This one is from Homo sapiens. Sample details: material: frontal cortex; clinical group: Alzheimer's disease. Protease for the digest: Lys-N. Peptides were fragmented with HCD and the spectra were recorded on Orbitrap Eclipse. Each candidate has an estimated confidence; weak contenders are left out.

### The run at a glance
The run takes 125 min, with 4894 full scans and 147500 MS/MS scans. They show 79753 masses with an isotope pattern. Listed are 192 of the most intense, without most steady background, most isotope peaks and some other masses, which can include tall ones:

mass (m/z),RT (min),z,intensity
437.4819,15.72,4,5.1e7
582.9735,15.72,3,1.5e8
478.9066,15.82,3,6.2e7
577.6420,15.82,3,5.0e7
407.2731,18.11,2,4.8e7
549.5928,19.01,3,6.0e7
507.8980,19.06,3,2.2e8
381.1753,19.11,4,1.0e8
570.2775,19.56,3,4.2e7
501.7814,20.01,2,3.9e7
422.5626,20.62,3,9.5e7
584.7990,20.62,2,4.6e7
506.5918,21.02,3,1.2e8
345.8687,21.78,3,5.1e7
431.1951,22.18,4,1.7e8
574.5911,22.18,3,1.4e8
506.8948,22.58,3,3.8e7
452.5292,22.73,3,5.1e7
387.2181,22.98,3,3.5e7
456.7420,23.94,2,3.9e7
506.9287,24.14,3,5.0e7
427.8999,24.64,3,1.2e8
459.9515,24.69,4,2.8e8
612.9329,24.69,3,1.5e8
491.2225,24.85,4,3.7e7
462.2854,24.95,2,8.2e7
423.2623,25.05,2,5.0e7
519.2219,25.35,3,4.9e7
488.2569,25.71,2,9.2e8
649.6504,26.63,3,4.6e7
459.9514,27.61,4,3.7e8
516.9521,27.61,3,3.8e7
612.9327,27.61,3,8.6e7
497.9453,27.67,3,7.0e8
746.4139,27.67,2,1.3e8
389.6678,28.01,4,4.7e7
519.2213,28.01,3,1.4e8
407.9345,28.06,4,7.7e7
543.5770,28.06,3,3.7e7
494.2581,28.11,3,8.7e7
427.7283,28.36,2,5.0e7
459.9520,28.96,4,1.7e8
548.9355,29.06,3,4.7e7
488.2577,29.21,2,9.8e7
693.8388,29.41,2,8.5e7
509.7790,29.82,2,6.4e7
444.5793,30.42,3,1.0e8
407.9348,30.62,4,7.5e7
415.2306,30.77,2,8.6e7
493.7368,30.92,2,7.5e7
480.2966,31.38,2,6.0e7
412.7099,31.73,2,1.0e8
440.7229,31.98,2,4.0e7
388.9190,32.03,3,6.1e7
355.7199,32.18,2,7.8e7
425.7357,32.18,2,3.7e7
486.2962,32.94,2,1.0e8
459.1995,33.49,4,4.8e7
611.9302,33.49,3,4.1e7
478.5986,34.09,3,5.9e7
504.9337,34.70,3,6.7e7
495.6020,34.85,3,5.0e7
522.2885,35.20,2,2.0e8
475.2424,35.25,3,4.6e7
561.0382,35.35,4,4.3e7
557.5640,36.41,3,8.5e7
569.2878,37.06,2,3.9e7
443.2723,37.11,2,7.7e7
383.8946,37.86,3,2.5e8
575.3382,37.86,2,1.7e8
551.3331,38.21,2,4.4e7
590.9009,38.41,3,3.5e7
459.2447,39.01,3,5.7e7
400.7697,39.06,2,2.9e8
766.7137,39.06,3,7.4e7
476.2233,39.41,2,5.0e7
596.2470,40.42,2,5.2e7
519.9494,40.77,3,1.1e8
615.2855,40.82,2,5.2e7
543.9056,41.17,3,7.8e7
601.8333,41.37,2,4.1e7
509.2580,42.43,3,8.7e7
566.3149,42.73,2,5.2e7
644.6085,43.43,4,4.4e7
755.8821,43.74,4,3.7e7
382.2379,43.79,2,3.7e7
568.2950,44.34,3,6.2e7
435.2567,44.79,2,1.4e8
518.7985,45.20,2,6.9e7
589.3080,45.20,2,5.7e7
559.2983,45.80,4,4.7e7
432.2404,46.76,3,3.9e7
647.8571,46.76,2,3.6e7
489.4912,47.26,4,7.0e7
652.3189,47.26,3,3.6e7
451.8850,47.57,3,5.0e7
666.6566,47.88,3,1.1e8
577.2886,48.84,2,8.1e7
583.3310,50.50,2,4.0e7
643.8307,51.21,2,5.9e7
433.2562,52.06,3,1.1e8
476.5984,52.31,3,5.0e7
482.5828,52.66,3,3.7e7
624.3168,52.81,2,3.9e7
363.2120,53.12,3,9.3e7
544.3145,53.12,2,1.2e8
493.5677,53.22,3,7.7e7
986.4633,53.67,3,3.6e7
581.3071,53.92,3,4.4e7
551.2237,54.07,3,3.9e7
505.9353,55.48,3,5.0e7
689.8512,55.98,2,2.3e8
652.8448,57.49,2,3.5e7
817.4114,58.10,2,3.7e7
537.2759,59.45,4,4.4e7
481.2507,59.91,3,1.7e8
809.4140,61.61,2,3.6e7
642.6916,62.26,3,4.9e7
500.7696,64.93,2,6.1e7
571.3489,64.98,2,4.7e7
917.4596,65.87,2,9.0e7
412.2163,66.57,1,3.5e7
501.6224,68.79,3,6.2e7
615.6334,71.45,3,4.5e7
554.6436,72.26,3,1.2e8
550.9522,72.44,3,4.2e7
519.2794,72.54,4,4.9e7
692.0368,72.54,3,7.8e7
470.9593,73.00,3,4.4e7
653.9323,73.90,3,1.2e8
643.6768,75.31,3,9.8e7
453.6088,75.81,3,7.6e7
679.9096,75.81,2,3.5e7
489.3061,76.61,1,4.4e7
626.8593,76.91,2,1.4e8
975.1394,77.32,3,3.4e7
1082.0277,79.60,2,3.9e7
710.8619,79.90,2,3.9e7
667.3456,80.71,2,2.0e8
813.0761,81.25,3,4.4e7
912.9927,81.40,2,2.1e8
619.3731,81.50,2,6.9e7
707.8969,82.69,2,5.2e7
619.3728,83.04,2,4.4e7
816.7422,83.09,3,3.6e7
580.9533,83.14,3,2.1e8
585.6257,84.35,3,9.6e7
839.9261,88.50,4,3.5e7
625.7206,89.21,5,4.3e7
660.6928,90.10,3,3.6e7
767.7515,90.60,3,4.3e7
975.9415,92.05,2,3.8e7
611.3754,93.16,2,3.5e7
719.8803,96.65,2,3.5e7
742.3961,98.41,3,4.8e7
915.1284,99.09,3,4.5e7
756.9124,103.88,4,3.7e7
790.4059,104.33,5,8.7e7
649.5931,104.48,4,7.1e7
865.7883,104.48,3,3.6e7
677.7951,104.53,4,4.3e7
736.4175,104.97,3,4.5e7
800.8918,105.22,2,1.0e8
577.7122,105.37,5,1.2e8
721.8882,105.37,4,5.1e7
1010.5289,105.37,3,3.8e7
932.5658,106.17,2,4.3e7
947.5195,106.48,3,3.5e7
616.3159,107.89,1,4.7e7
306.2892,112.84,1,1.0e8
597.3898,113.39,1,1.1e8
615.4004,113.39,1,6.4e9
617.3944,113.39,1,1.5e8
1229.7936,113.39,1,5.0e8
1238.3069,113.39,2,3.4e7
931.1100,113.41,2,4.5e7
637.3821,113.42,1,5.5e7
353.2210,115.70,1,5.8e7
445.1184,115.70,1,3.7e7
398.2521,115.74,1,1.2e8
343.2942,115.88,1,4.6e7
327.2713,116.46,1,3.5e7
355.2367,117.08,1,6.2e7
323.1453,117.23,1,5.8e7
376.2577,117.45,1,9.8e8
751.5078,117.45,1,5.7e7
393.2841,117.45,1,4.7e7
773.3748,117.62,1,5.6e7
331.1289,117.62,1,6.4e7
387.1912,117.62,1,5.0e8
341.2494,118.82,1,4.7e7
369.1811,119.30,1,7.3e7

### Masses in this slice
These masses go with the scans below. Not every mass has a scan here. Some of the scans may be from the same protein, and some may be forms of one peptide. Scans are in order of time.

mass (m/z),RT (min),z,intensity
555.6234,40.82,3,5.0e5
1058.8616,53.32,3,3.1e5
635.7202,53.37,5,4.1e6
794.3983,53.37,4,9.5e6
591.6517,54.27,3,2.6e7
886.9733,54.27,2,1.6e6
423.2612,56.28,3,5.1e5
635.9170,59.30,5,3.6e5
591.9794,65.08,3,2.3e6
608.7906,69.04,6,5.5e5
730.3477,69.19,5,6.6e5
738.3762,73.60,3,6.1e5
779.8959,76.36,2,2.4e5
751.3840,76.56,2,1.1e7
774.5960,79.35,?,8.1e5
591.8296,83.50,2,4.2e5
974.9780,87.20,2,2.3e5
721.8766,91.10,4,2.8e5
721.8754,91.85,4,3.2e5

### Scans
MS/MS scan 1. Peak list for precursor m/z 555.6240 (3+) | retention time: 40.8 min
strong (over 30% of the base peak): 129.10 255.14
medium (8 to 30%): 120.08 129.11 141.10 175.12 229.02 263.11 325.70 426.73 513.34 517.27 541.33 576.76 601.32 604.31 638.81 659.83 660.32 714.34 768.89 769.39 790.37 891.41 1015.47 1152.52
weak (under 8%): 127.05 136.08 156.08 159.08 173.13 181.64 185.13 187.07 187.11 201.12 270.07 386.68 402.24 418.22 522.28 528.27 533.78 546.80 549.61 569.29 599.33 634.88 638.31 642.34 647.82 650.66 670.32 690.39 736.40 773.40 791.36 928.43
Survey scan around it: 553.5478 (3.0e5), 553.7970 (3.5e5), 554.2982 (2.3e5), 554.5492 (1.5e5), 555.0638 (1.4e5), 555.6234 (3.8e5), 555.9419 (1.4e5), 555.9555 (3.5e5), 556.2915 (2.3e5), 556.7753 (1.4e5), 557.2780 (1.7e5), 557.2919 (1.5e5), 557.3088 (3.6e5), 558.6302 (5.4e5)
Proposed sequence: KTVAIHSDVDASSVHV, 99%
Ions assigned: y2 at 255.14, b6++ at 325.70, b8-NH3++ at 418.22, b8++ at 426.73, b5 at 513.34, b10++ at 533.78, b11++ at 569.29, y11++ at 576.76, b12-NH3++ at 604.31, b13-NH3++ at 647.82, y13-H2O++ at 659.83, y7 at 714.34, y15++ at 768.89, y15++ iso1 at 769.39, y9 at 928.43, y10 at 1015.47, y11 at 1152.52

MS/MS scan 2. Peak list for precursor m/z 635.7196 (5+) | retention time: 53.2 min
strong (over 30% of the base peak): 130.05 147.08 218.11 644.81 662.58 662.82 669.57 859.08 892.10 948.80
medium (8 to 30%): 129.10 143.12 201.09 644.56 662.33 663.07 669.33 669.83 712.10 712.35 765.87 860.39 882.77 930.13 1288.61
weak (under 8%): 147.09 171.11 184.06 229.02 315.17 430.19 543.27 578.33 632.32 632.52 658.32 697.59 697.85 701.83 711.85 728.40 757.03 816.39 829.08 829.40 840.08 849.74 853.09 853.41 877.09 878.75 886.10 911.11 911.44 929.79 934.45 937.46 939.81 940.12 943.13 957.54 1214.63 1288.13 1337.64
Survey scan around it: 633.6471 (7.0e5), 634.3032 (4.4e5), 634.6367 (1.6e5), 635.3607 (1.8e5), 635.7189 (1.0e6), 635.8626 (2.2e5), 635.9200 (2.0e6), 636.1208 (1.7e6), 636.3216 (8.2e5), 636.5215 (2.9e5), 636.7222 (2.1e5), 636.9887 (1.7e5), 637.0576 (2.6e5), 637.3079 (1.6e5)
Proposed sequence: KADDLGKGGNEESTKTGNAGSRLAC(cam)GVIGIAQ, 90%
Ions assigned: y1-NH3 at 130.05, internal LG-CO at 143.12, y1 at 147.08, internal LG at 171.11, y2-NH3 at 201.09, y2 at 218.11, b3 at 315.17, b4 at 430.19, b5 at 543.27, parent-NH3^5 at 632.32, parent-NH3^5 iso1 at 632.52, b14++ at 701.83, b7 at 728.40, b15++ at 765.87, b16++ at 816.39, b25+++ at 840.08, b26+++ at 859.08, b27+++ at 892.10, b28+++ at 929.79, b28+++ iso1 at 930.13, b19++ at 937.46, b29+++ at 948.80, b26++ at 1288.13, b27++ at 1337.64

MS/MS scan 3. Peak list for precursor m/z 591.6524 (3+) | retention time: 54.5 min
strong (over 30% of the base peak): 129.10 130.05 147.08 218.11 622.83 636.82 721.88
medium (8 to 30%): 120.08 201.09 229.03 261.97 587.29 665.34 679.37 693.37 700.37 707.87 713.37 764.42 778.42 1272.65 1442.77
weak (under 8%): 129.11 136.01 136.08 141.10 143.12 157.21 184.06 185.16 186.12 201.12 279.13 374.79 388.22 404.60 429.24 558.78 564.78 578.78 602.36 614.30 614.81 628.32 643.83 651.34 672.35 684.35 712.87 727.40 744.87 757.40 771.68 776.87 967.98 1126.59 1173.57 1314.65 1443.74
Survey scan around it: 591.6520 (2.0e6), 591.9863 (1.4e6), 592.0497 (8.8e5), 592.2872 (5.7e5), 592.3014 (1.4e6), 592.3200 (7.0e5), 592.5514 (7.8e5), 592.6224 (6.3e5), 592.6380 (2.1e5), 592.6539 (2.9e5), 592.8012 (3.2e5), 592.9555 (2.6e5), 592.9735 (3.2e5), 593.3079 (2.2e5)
Against scan 2, this peptide measures about 1401.63 Da lighter. Recurring here: that scan's y1 and y2. Moved by the same mass, divided by the ion's charge: scan 2's b27++ to 636.82 (b13++ here).
Proposed sequence: KTGNAGSRLAC(cam)GVIGIAQ, 90%
Ions assigned: R immonium at 129.11, y1-NH3 at 130.05, y1 at 147.08, y2-NH3 at 201.09, y2 at 218.11, y4 at 388.22, b11++ at 558.78, b12-NH3++ at 578.78, b12++ at 587.29, b13-NH3++ at 628.32, b13++ at 636.82, b14-H2O++ at 684.35, b14++ at 693.37, b15-H2O++ at 712.87, b15-NH3++ at 713.37, b15++ at 721.88, b16++ at 778.42, b12 at 1173.57, b13 at 1272.65

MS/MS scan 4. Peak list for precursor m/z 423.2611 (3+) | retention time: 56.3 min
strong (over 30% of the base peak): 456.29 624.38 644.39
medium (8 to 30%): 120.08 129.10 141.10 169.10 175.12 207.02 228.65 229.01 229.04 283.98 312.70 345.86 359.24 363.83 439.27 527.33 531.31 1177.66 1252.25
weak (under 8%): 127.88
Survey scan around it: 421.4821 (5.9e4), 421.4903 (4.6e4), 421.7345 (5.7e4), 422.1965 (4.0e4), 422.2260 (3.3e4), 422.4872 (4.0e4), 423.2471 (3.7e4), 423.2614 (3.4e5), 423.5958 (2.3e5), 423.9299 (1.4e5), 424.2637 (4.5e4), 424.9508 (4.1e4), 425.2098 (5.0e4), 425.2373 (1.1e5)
Proposed sequence: KTTLSLPAPAIR, 99%
Ions assigned: internal PA-CO at 141.10, internal PA at 169.10, y1 at 175.12, y4++ at 228.65, y6++ at 312.70, y3 at 359.24, y4-NH3 at 439.27, y4 at 456.29, y5 at 527.33, b5 at 531.31, y6 at 624.38, b6 at 644.39

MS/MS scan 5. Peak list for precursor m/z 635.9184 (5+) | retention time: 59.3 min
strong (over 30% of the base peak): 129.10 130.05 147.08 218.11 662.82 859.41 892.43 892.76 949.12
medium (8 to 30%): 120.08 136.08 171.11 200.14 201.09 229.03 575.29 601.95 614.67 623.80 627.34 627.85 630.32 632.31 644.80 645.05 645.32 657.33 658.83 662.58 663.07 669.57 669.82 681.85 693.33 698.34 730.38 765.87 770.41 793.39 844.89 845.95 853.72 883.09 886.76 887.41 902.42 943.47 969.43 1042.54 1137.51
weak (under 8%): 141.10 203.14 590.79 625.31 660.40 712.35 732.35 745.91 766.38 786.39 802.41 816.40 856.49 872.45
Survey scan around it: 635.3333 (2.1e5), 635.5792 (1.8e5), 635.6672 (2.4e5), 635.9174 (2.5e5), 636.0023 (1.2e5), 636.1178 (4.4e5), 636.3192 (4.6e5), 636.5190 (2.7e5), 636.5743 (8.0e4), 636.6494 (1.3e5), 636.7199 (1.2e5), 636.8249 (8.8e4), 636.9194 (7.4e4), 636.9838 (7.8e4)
Compared with scan 2, the neutral mass is about 0.99 Da heavier. Recurring here: scan 2's b15++, b16++, y1 and y2. Moved by the same mass, divided by the ion's charge: that scan's b26+++ to 859.41, b27+++ to 892.43, b29+++ to 949.12.
Proposed sequence: KADDLGKGGNEESTKTGN(deam)AGSRLAC(cam)GVIGIAQ, 75%; alternatively KADDLGKGGN(deam)EESTKTGNAGSRLAC(cam)GVIGIAQ, 5%
Localization is not certain.
Ions assigned, taking the likeliest candidate: y1-NH3 at 130.05, y1 at 147.08, b2 at 200.14, y2-NH3 at 201.09, y2 at 218.11, b18+++ at 601.95, parent-H2O^5 at 632.31, b15++ at 765.87, b16++ at 816.40, b17++ at 844.89, b26+++ at 859.41, b27+++ at 892.43, b27+++ iso1 at 892.76, b18++ at 902.42, b29+++ at 949.12

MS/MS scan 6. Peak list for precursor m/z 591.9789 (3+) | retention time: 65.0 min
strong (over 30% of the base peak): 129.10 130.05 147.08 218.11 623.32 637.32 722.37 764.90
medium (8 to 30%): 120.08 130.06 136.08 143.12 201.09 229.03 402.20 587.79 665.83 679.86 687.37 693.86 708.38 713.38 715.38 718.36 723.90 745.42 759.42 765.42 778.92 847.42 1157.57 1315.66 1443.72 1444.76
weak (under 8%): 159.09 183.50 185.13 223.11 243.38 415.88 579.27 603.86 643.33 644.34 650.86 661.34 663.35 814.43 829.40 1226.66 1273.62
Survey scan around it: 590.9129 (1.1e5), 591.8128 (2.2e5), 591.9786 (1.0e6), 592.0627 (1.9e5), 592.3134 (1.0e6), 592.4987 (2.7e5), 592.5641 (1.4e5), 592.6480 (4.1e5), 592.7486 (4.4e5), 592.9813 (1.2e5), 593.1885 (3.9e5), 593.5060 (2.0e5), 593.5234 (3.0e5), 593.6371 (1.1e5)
Compared with scan 3, the neutral mass is about 0.98 Da heavier. Recurring here: scan 3's y1 and y2. Moved by the same mass, divided by the ion's charge: scan 3's b12++ to 587.79, b13 to 1273.62, b13++ to 637.32, b14++ to 693.86, b15++ to 722.37.
Proposed sequence: KTGN(deam)AGSRLAC(cam)GVIGIAQ, 85%
Ions assigned: y1-NH3 at 130.05, y1 at 147.08, internal LA at 185.13, y2-NH3 at 201.09, y2 at 218.11, b4 at 402.20, b12-NH3++ at 579.27, b12++ at 587.79, b13++ at 637.32, b14++ at 693.86, b15-H2O++ at 713.38, b15++ at 722.37, b16++ at 778.92, b17++ at 814.43, y12-H2O at 1226.66, b13 at 1273.62, b15 at 1443.72

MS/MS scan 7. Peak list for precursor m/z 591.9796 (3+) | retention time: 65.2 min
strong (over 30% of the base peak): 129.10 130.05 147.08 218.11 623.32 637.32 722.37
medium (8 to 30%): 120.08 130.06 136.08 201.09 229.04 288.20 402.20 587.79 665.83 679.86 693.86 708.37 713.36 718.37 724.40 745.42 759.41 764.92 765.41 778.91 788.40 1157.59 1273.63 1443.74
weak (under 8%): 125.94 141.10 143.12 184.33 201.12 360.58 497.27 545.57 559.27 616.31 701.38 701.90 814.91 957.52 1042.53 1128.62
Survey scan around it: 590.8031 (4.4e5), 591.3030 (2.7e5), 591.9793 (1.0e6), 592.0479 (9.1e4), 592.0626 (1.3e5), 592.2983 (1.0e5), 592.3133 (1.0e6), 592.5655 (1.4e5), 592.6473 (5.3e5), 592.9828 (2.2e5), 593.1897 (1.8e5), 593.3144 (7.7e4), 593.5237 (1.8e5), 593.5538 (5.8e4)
Same precursor as scan 6 and at about the same time. Shared peaks include scan 6's b13, b13++, b14++, b15, b15++, b16++, y1 and y2.
Proposed sequence: KTGN(deam)AGSRLAC(cam)GVIGIAQ, 95%
Ions assigned: y1-NH3 at 130.05, y1 at 147.08, y2-NH3 at 201.09, y2 at 218.11, b4 at 402.20, b11++ at 559.27, b12++ at 587.79, b13++ at 637.32, b14++ at 693.86, b15-H2O++ at 713.36, b15++ at 722.37, b16++ at 778.91, y17-NH3++ at 814.91, b10 at 957.52, b13 at 1273.63, b15 at 1443.74

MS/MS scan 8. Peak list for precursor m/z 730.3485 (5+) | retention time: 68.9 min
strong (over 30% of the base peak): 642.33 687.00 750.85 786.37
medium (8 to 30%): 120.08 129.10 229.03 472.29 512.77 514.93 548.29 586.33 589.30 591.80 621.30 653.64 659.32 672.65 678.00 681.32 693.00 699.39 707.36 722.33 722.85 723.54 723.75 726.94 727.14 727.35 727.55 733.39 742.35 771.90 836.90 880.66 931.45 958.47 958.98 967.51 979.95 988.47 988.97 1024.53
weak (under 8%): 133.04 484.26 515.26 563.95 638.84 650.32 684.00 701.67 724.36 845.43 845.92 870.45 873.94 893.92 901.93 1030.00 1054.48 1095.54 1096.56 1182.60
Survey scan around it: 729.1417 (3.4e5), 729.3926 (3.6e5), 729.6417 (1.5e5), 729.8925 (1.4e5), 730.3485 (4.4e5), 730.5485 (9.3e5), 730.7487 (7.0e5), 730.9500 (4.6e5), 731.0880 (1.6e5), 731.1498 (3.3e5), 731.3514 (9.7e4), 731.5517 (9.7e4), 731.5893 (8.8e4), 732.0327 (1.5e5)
Proposed sequence: KGLTEGLHGFHVHEFGDNTAGC(cam)TSAGPHFNPLSR, 99%
Ions assigned: F immonium at 120.08, C(cam) immonium at 133.04, y4 at 472.29, y8++ at 484.26, y9++ at 512.77, b14+++ at 514.93, y10++ at 548.29, b15+++ at 563.95, y5 at 586.33, b11++ at 589.30, y11++ at 591.80, b17+++ at 621.30, b12++ at 638.84, y12++ at 642.33, y19+++ at 653.64, b18+++ at 659.32, b19+++ at 693.00, b7 at 699.39, b13++ at 707.36, y13++ at 722.33, parent-NH3^5 at 726.94, parent-NH3^5 iso1 at 727.14, parent-NH3^5 iso2 at 727.35, parent-NH3^5 iso3 at 727.55, y6 at 733.39, y14-NH3++ at 742.35, y14++ at 750.85, b14++ at 771.90, y15++ at 786.37, y16++ at 836.90, b15++ at 845.43, y7 at 870.45, b16++ at 873.94, y17++ at 893.92, b17++ at 931.45, y8 at 967.51, y19++ at 979.95, b18++ at 988.47, b18++ iso1 at 988.97, y9 at 1024.53, b19-H2O++ at 1030.00, y11 at 1182.60

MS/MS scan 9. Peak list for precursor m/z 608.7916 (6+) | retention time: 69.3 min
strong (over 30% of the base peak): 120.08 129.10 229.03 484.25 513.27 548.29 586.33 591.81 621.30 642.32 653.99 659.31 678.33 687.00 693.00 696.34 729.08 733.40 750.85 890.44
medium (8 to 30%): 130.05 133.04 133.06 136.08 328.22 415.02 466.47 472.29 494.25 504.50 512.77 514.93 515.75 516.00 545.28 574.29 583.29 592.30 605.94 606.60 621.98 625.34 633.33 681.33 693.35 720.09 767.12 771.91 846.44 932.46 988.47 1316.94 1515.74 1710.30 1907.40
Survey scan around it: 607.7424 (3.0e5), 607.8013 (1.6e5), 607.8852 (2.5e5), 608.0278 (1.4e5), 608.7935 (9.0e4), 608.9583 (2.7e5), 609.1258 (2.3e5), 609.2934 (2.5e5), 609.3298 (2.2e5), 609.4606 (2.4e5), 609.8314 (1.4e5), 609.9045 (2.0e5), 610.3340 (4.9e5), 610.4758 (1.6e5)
The same neutral mass as scan 8, in a different charge state and at about the same time. Shared peaks include that scan's y4, y6, y8++, y9++, y10++, y11++, y12++ and y14++.
Proposed sequence: KGLTEGLHGFHVHEFGDNTAGC(cam)TSAGPHFNPLSR, 90%
Ions assigned: F immonium at 120.08, C(cam) immonium at 133.04, y4 at 472.29, y8++ at 484.25, y9++ at 512.77, b14+++ at 514.93, y10++ at 548.29, y11-NH3++ at 583.29, b6 at 586.33, y11++ at 591.81, b17+++ at 621.30, y12-H2O++ at 633.33, y12++ at 642.32, b18+++ at 659.31, b19+++ at 693.00, y6 at 733.40, y14++ at 750.85, b14++ at 771.91, b18++ at 988.47

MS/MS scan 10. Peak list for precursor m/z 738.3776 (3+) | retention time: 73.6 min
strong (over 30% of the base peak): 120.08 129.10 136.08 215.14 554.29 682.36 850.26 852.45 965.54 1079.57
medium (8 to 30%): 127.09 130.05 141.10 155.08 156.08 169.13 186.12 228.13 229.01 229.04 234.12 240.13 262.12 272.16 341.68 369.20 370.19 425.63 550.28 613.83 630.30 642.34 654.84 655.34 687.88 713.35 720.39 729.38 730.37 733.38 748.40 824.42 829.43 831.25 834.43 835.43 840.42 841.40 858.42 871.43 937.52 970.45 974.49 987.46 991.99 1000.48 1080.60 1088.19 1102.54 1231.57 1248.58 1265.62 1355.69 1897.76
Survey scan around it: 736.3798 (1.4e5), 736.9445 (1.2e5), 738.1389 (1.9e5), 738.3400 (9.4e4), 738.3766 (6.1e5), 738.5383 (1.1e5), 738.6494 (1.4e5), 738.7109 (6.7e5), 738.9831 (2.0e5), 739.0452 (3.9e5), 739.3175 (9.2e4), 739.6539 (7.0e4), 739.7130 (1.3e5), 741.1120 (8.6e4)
Proposed sequence: KGDGPVQGIINFEQKESNGPV, 99%
Ions assigned: F immonium at 120.08, internal GP-CO at 127.09, internal GP at 155.08, b2 at 186.12, y2 at 215.14, internal VQ at 228.13, internal NF-CO at 234.12, internal NF at 262.12, y3 at 272.16, b7++ at 341.68, b8++ at 370.19, b6 at 554.29, b12++ at 613.83, b7 at 682.36, y7-NH3 at 713.35, y13-NH3++ at 729.38, y7 at 730.37, b14-H2O++ at 733.38, b9-NH3 at 835.43, y8-H2O at 840.42, y8-NH3 at 841.40, b9 at 852.45, y8 at 858.42, y16-NH3++ at 871.43, b10 at 965.54, y9-NH3 at 970.45, y9 at 987.46, b11 at 1079.57, y11-NH3 at 1231.57, y11 at 1248.58, b13 at 1355.69

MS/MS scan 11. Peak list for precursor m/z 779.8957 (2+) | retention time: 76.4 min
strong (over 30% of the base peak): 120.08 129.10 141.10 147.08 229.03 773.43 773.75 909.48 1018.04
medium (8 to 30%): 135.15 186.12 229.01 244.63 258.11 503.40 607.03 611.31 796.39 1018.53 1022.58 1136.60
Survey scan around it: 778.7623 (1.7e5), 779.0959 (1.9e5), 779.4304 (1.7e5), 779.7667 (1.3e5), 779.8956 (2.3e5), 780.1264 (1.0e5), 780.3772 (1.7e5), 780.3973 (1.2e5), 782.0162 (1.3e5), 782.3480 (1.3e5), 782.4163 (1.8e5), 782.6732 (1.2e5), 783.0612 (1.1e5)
Proposed sequence: KGD(cam)GPVQGIINFEQ, 35%; alternatively K(cam)GDGPVQGIINFEQ, 20%; alternatively (cam)-KGDGPVQGIINFEQ, 15%
Localization is not certain.
Ions assigned, taking the likeliest candidate: F immonium at 120.08, y1 at 147.08, b2 at 186.12, y2-H2O at 258.11, b6 at 611.31, b8 at 796.39, b9 at 909.48, b11 at 1136.60

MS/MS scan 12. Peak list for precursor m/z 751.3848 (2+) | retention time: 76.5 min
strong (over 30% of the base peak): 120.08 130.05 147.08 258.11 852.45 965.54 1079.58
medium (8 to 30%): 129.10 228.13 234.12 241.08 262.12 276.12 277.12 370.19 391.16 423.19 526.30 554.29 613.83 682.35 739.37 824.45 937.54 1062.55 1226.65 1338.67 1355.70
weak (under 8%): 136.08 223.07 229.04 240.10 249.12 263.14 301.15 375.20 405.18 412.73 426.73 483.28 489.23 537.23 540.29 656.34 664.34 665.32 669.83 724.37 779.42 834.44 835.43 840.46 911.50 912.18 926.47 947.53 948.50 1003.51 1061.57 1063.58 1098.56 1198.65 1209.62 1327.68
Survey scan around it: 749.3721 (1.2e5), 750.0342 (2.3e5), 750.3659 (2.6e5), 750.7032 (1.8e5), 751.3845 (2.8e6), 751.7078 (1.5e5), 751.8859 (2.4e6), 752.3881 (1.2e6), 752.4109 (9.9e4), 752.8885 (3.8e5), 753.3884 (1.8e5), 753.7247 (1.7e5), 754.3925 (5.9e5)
Relative to scan 10, this peptide measures about 711.36 Da lighter. Shared peaks include scan 10's b6, b7, b8++, b9, b10, b11, b12++ and b13. Shifted by that mass: scan 10's y11 to 537.23 (y4 here).
Proposed sequence: KGDGPVQGIINFEQ, 99%
Ions assigned: F immonium at 120.08, y1-NH3 at 130.05, y1 at 147.08, internal VQ at 228.13, internal NF-CO at 234.12, internal FE-CO at 249.12, y2-H2O at 258.11, internal NF at 262.12, y2 at 276.12, internal FE at 277.12, b3 at 301.15, b8++ at 370.19, internal INF at 375.20, internal NFE at 391.16, y3-H2O at 405.18, y3 at 423.19, b9++ at 426.73, b10++ at 483.28, a6 at 526.30, y4 at 537.23, b11++ at 540.29, b6 at 554.29, b12++ at 613.83, b7-H2O at 664.34, b7-NH3 at 665.32, b13-NH3++ at 669.83, b7 at 682.35, b8 at 739.37, b9-H2O at 834.44, b9-NH3 at 835.43, b9 at 852.45, a10 at 937.54, b10-H2O at 947.53, b10-NH3 at 948.50, b10 at 965.54, b11-H2O at 1061.57, b11-NH3 at 1062.55, b11 at 1079.58, a12 at 1198.65, b12-NH3 at 1209.62, b12 at 1226.65, b13-NH3 at 1338.67, b13 at 1355.70

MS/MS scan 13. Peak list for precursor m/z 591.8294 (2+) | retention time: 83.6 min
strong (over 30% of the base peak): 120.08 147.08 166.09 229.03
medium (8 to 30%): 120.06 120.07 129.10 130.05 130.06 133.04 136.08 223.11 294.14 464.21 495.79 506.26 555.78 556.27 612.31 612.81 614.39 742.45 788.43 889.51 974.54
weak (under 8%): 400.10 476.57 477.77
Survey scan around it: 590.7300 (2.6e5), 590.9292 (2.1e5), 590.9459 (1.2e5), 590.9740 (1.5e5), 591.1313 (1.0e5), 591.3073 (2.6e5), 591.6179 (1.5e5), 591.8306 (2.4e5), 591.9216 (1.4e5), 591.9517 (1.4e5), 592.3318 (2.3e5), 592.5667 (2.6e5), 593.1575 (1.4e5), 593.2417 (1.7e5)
Proposed sequence: KSALTIQFFQ, 90%
Ions assigned: F immonium at 120.08, y1-NH3 at 130.05, y1 at 147.08, y2 at 294.14, b6 at 614.39, b7 at 742.45, b8 at 889.51

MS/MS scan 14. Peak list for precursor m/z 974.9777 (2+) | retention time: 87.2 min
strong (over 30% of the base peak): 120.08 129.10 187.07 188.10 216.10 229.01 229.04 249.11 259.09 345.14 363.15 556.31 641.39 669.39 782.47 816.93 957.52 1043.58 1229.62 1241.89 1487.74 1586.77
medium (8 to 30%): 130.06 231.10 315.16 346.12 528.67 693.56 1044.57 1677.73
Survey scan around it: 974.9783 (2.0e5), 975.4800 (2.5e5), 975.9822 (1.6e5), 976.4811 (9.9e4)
Proposed sequence: KVNVDIINFGEEEVNTE, 90%
Ions assigned: F immonium at 120.08, internal GE at 187.07, internal NT-CO at 188.10, internal NT at 216.10, y2-H2O at 231.10, y2 at 249.11, internal EE at 259.09, internal VNT at 315.16, y3-H2O at 345.14, y3-NH3 at 346.12, y3 at 363.15, b5 at 556.31, a6 at 641.39, b6 at 669.39, b7 at 782.47, b9 at 1043.58, b13 at 1487.74

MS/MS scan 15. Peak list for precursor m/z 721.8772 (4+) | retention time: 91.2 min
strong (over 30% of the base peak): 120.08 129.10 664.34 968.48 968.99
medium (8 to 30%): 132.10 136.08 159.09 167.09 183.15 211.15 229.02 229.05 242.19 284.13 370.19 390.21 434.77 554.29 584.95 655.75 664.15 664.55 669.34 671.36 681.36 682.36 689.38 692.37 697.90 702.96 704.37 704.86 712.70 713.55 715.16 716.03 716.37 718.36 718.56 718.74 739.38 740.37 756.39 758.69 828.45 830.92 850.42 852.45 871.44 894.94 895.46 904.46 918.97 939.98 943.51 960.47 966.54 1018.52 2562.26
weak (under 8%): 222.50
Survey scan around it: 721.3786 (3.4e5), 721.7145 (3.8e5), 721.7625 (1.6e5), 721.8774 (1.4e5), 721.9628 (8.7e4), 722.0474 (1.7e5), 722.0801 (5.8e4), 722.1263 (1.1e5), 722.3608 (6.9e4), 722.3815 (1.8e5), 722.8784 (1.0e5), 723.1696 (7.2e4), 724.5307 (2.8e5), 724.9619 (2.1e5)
Proposed sequence: KGDGPVQGIIN(deam)FEQKESNGPVKVWGSI, 40%; alternatively KGDGPVQGIINFEQKESN(deam)GPVKVWGSI, 35%; alternatively KGDGPVQGIINFEQ(deam)KESNGPVKVWGSI, 10%
Localization is not certain.
Ions assigned, taking the likeliest candidate: F immonium at 120.08, y1 at 132.10, W immonium at 159.09, b8++ at 370.19, b6 at 554.29, b7-H2O at 664.34, b7 at 682.36, y13-NH3++ at 692.37, y19+++ at 716.03, y19+++ iso1 at 716.37, b8 at 739.38, y14-NH3++ at 756.39, b9 at 852.45, b16++ at 871.44, y17++ at 960.47

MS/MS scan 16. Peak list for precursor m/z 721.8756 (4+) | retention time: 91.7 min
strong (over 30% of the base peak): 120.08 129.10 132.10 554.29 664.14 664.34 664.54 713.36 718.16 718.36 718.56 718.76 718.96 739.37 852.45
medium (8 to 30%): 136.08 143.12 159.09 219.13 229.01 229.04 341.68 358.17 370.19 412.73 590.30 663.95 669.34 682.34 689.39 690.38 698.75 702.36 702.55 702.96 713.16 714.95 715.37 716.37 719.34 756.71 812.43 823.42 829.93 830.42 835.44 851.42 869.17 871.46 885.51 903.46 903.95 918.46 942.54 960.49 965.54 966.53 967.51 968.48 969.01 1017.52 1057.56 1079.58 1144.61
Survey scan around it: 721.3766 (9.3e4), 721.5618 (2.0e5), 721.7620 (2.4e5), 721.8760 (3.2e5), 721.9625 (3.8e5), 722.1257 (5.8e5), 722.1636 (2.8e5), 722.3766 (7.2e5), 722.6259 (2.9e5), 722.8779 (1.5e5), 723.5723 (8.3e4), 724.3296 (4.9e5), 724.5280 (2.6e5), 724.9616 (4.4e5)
Relative to scan 10, this peptide measures about 671.36 Da heavier. Recurring here: that scan's b6, b7++, b8++, b9, b10 and b11.
Proposed sequence: KGDGPVQGIINFEQKESN(deam)GPVKVWGSI, 98%
Ions assigned: F immonium at 120.08, y1 at 132.10, W immonium at 159.09, y2 at 219.13, b7++ at 341.68, b4 at 358.17, b8++ at 370.19, b6 at 554.29, b7-H2O at 664.34, b13-H2O++ at 669.34, b7 at 682.34, y6 at 689.39, b8 at 739.37, y15++ at 829.93, y15++ iso1 at 830.42, b9-NH3 at 835.44, b9 at 852.45, y8 at 885.51, y16++ at 903.46, b26+++ at 918.46, y9 at 942.54, y17++ at 960.49, b10 at 965.54, y10 at 1057.56, b11 at 1079.58, y11 at 1144.61

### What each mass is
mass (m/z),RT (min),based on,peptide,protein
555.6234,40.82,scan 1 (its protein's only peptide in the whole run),KTVAIHSDVDASSVHV,PCCA (rests on one peptide)
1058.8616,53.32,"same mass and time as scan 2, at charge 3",KADDLGKGGNEESTKTGNAGSRLAC(cam)GVIGIAQ,SOD1
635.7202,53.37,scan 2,KADDLGKGGNEESTKTGNAGSRLAC(cam)GVIGIAQ,SOD1
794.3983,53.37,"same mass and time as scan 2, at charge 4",KADDLGKGGNEESTKTGNAGSRLAC(cam)GVIGIAQ,SOD1
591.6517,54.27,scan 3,KTGNAGSRLAC(cam)GVIGIAQ,SOD1
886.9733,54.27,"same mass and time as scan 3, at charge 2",KTGNAGSRLAC(cam)GVIGIAQ,SOD1
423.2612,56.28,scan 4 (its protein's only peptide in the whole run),KTTLSLPAPAIR,PLPP3 (rests on one peptide)
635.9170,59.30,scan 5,KADDLGKGGNEESTKTGN(deam)AGSRLAC(cam)GVIGIAQ (uncertain),"SOD1, if the peptide is right"
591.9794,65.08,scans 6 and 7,KTGN(deam)AGSRLAC(cam)GVIGIAQ,SOD1
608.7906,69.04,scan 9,KGLTEGLHGFHVHEFGDNTAGC(cam)TSAGPHFNPLSR,SOD1
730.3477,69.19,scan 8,KGLTEGLHGFHVHEFGDNTAGC(cam)TSAGPHFNPLSR,SOD1
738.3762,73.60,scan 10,KGDGPVQGIINFEQKESNGPV,SOD1
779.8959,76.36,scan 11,KGD(cam)GPVQGIINFEQ (only a guess),"SOD1, if the peptide is right"
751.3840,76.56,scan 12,KGDGPVQGIINFEQ,SOD1
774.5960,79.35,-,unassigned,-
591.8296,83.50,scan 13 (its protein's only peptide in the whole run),KSALTIQFFQ,MRAS (rests on one peptide)
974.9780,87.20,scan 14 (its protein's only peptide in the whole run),KVNVDIINFGEEEVNTE,PIPSL (or a close relative) (rests on one peptide)
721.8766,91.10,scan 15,KGDGPVQGIIN(deam)FEQKESNGPVKVWGSI (site uncertain),SOD1
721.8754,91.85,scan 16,KGDGPVQGIINFEQKESN(deam)GPVKVWGSI,SOD1

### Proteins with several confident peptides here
- Scans 2, 3, 6, 7, 8, 9, 10, 12, 15 and 16: 6 peptides of Superoxide dismutase [Cu-Zn] (SOD1, P00441). These scans cover residues 10-70 and 123-154 of its 154 residues. Scans 5 and 11 may belong here too.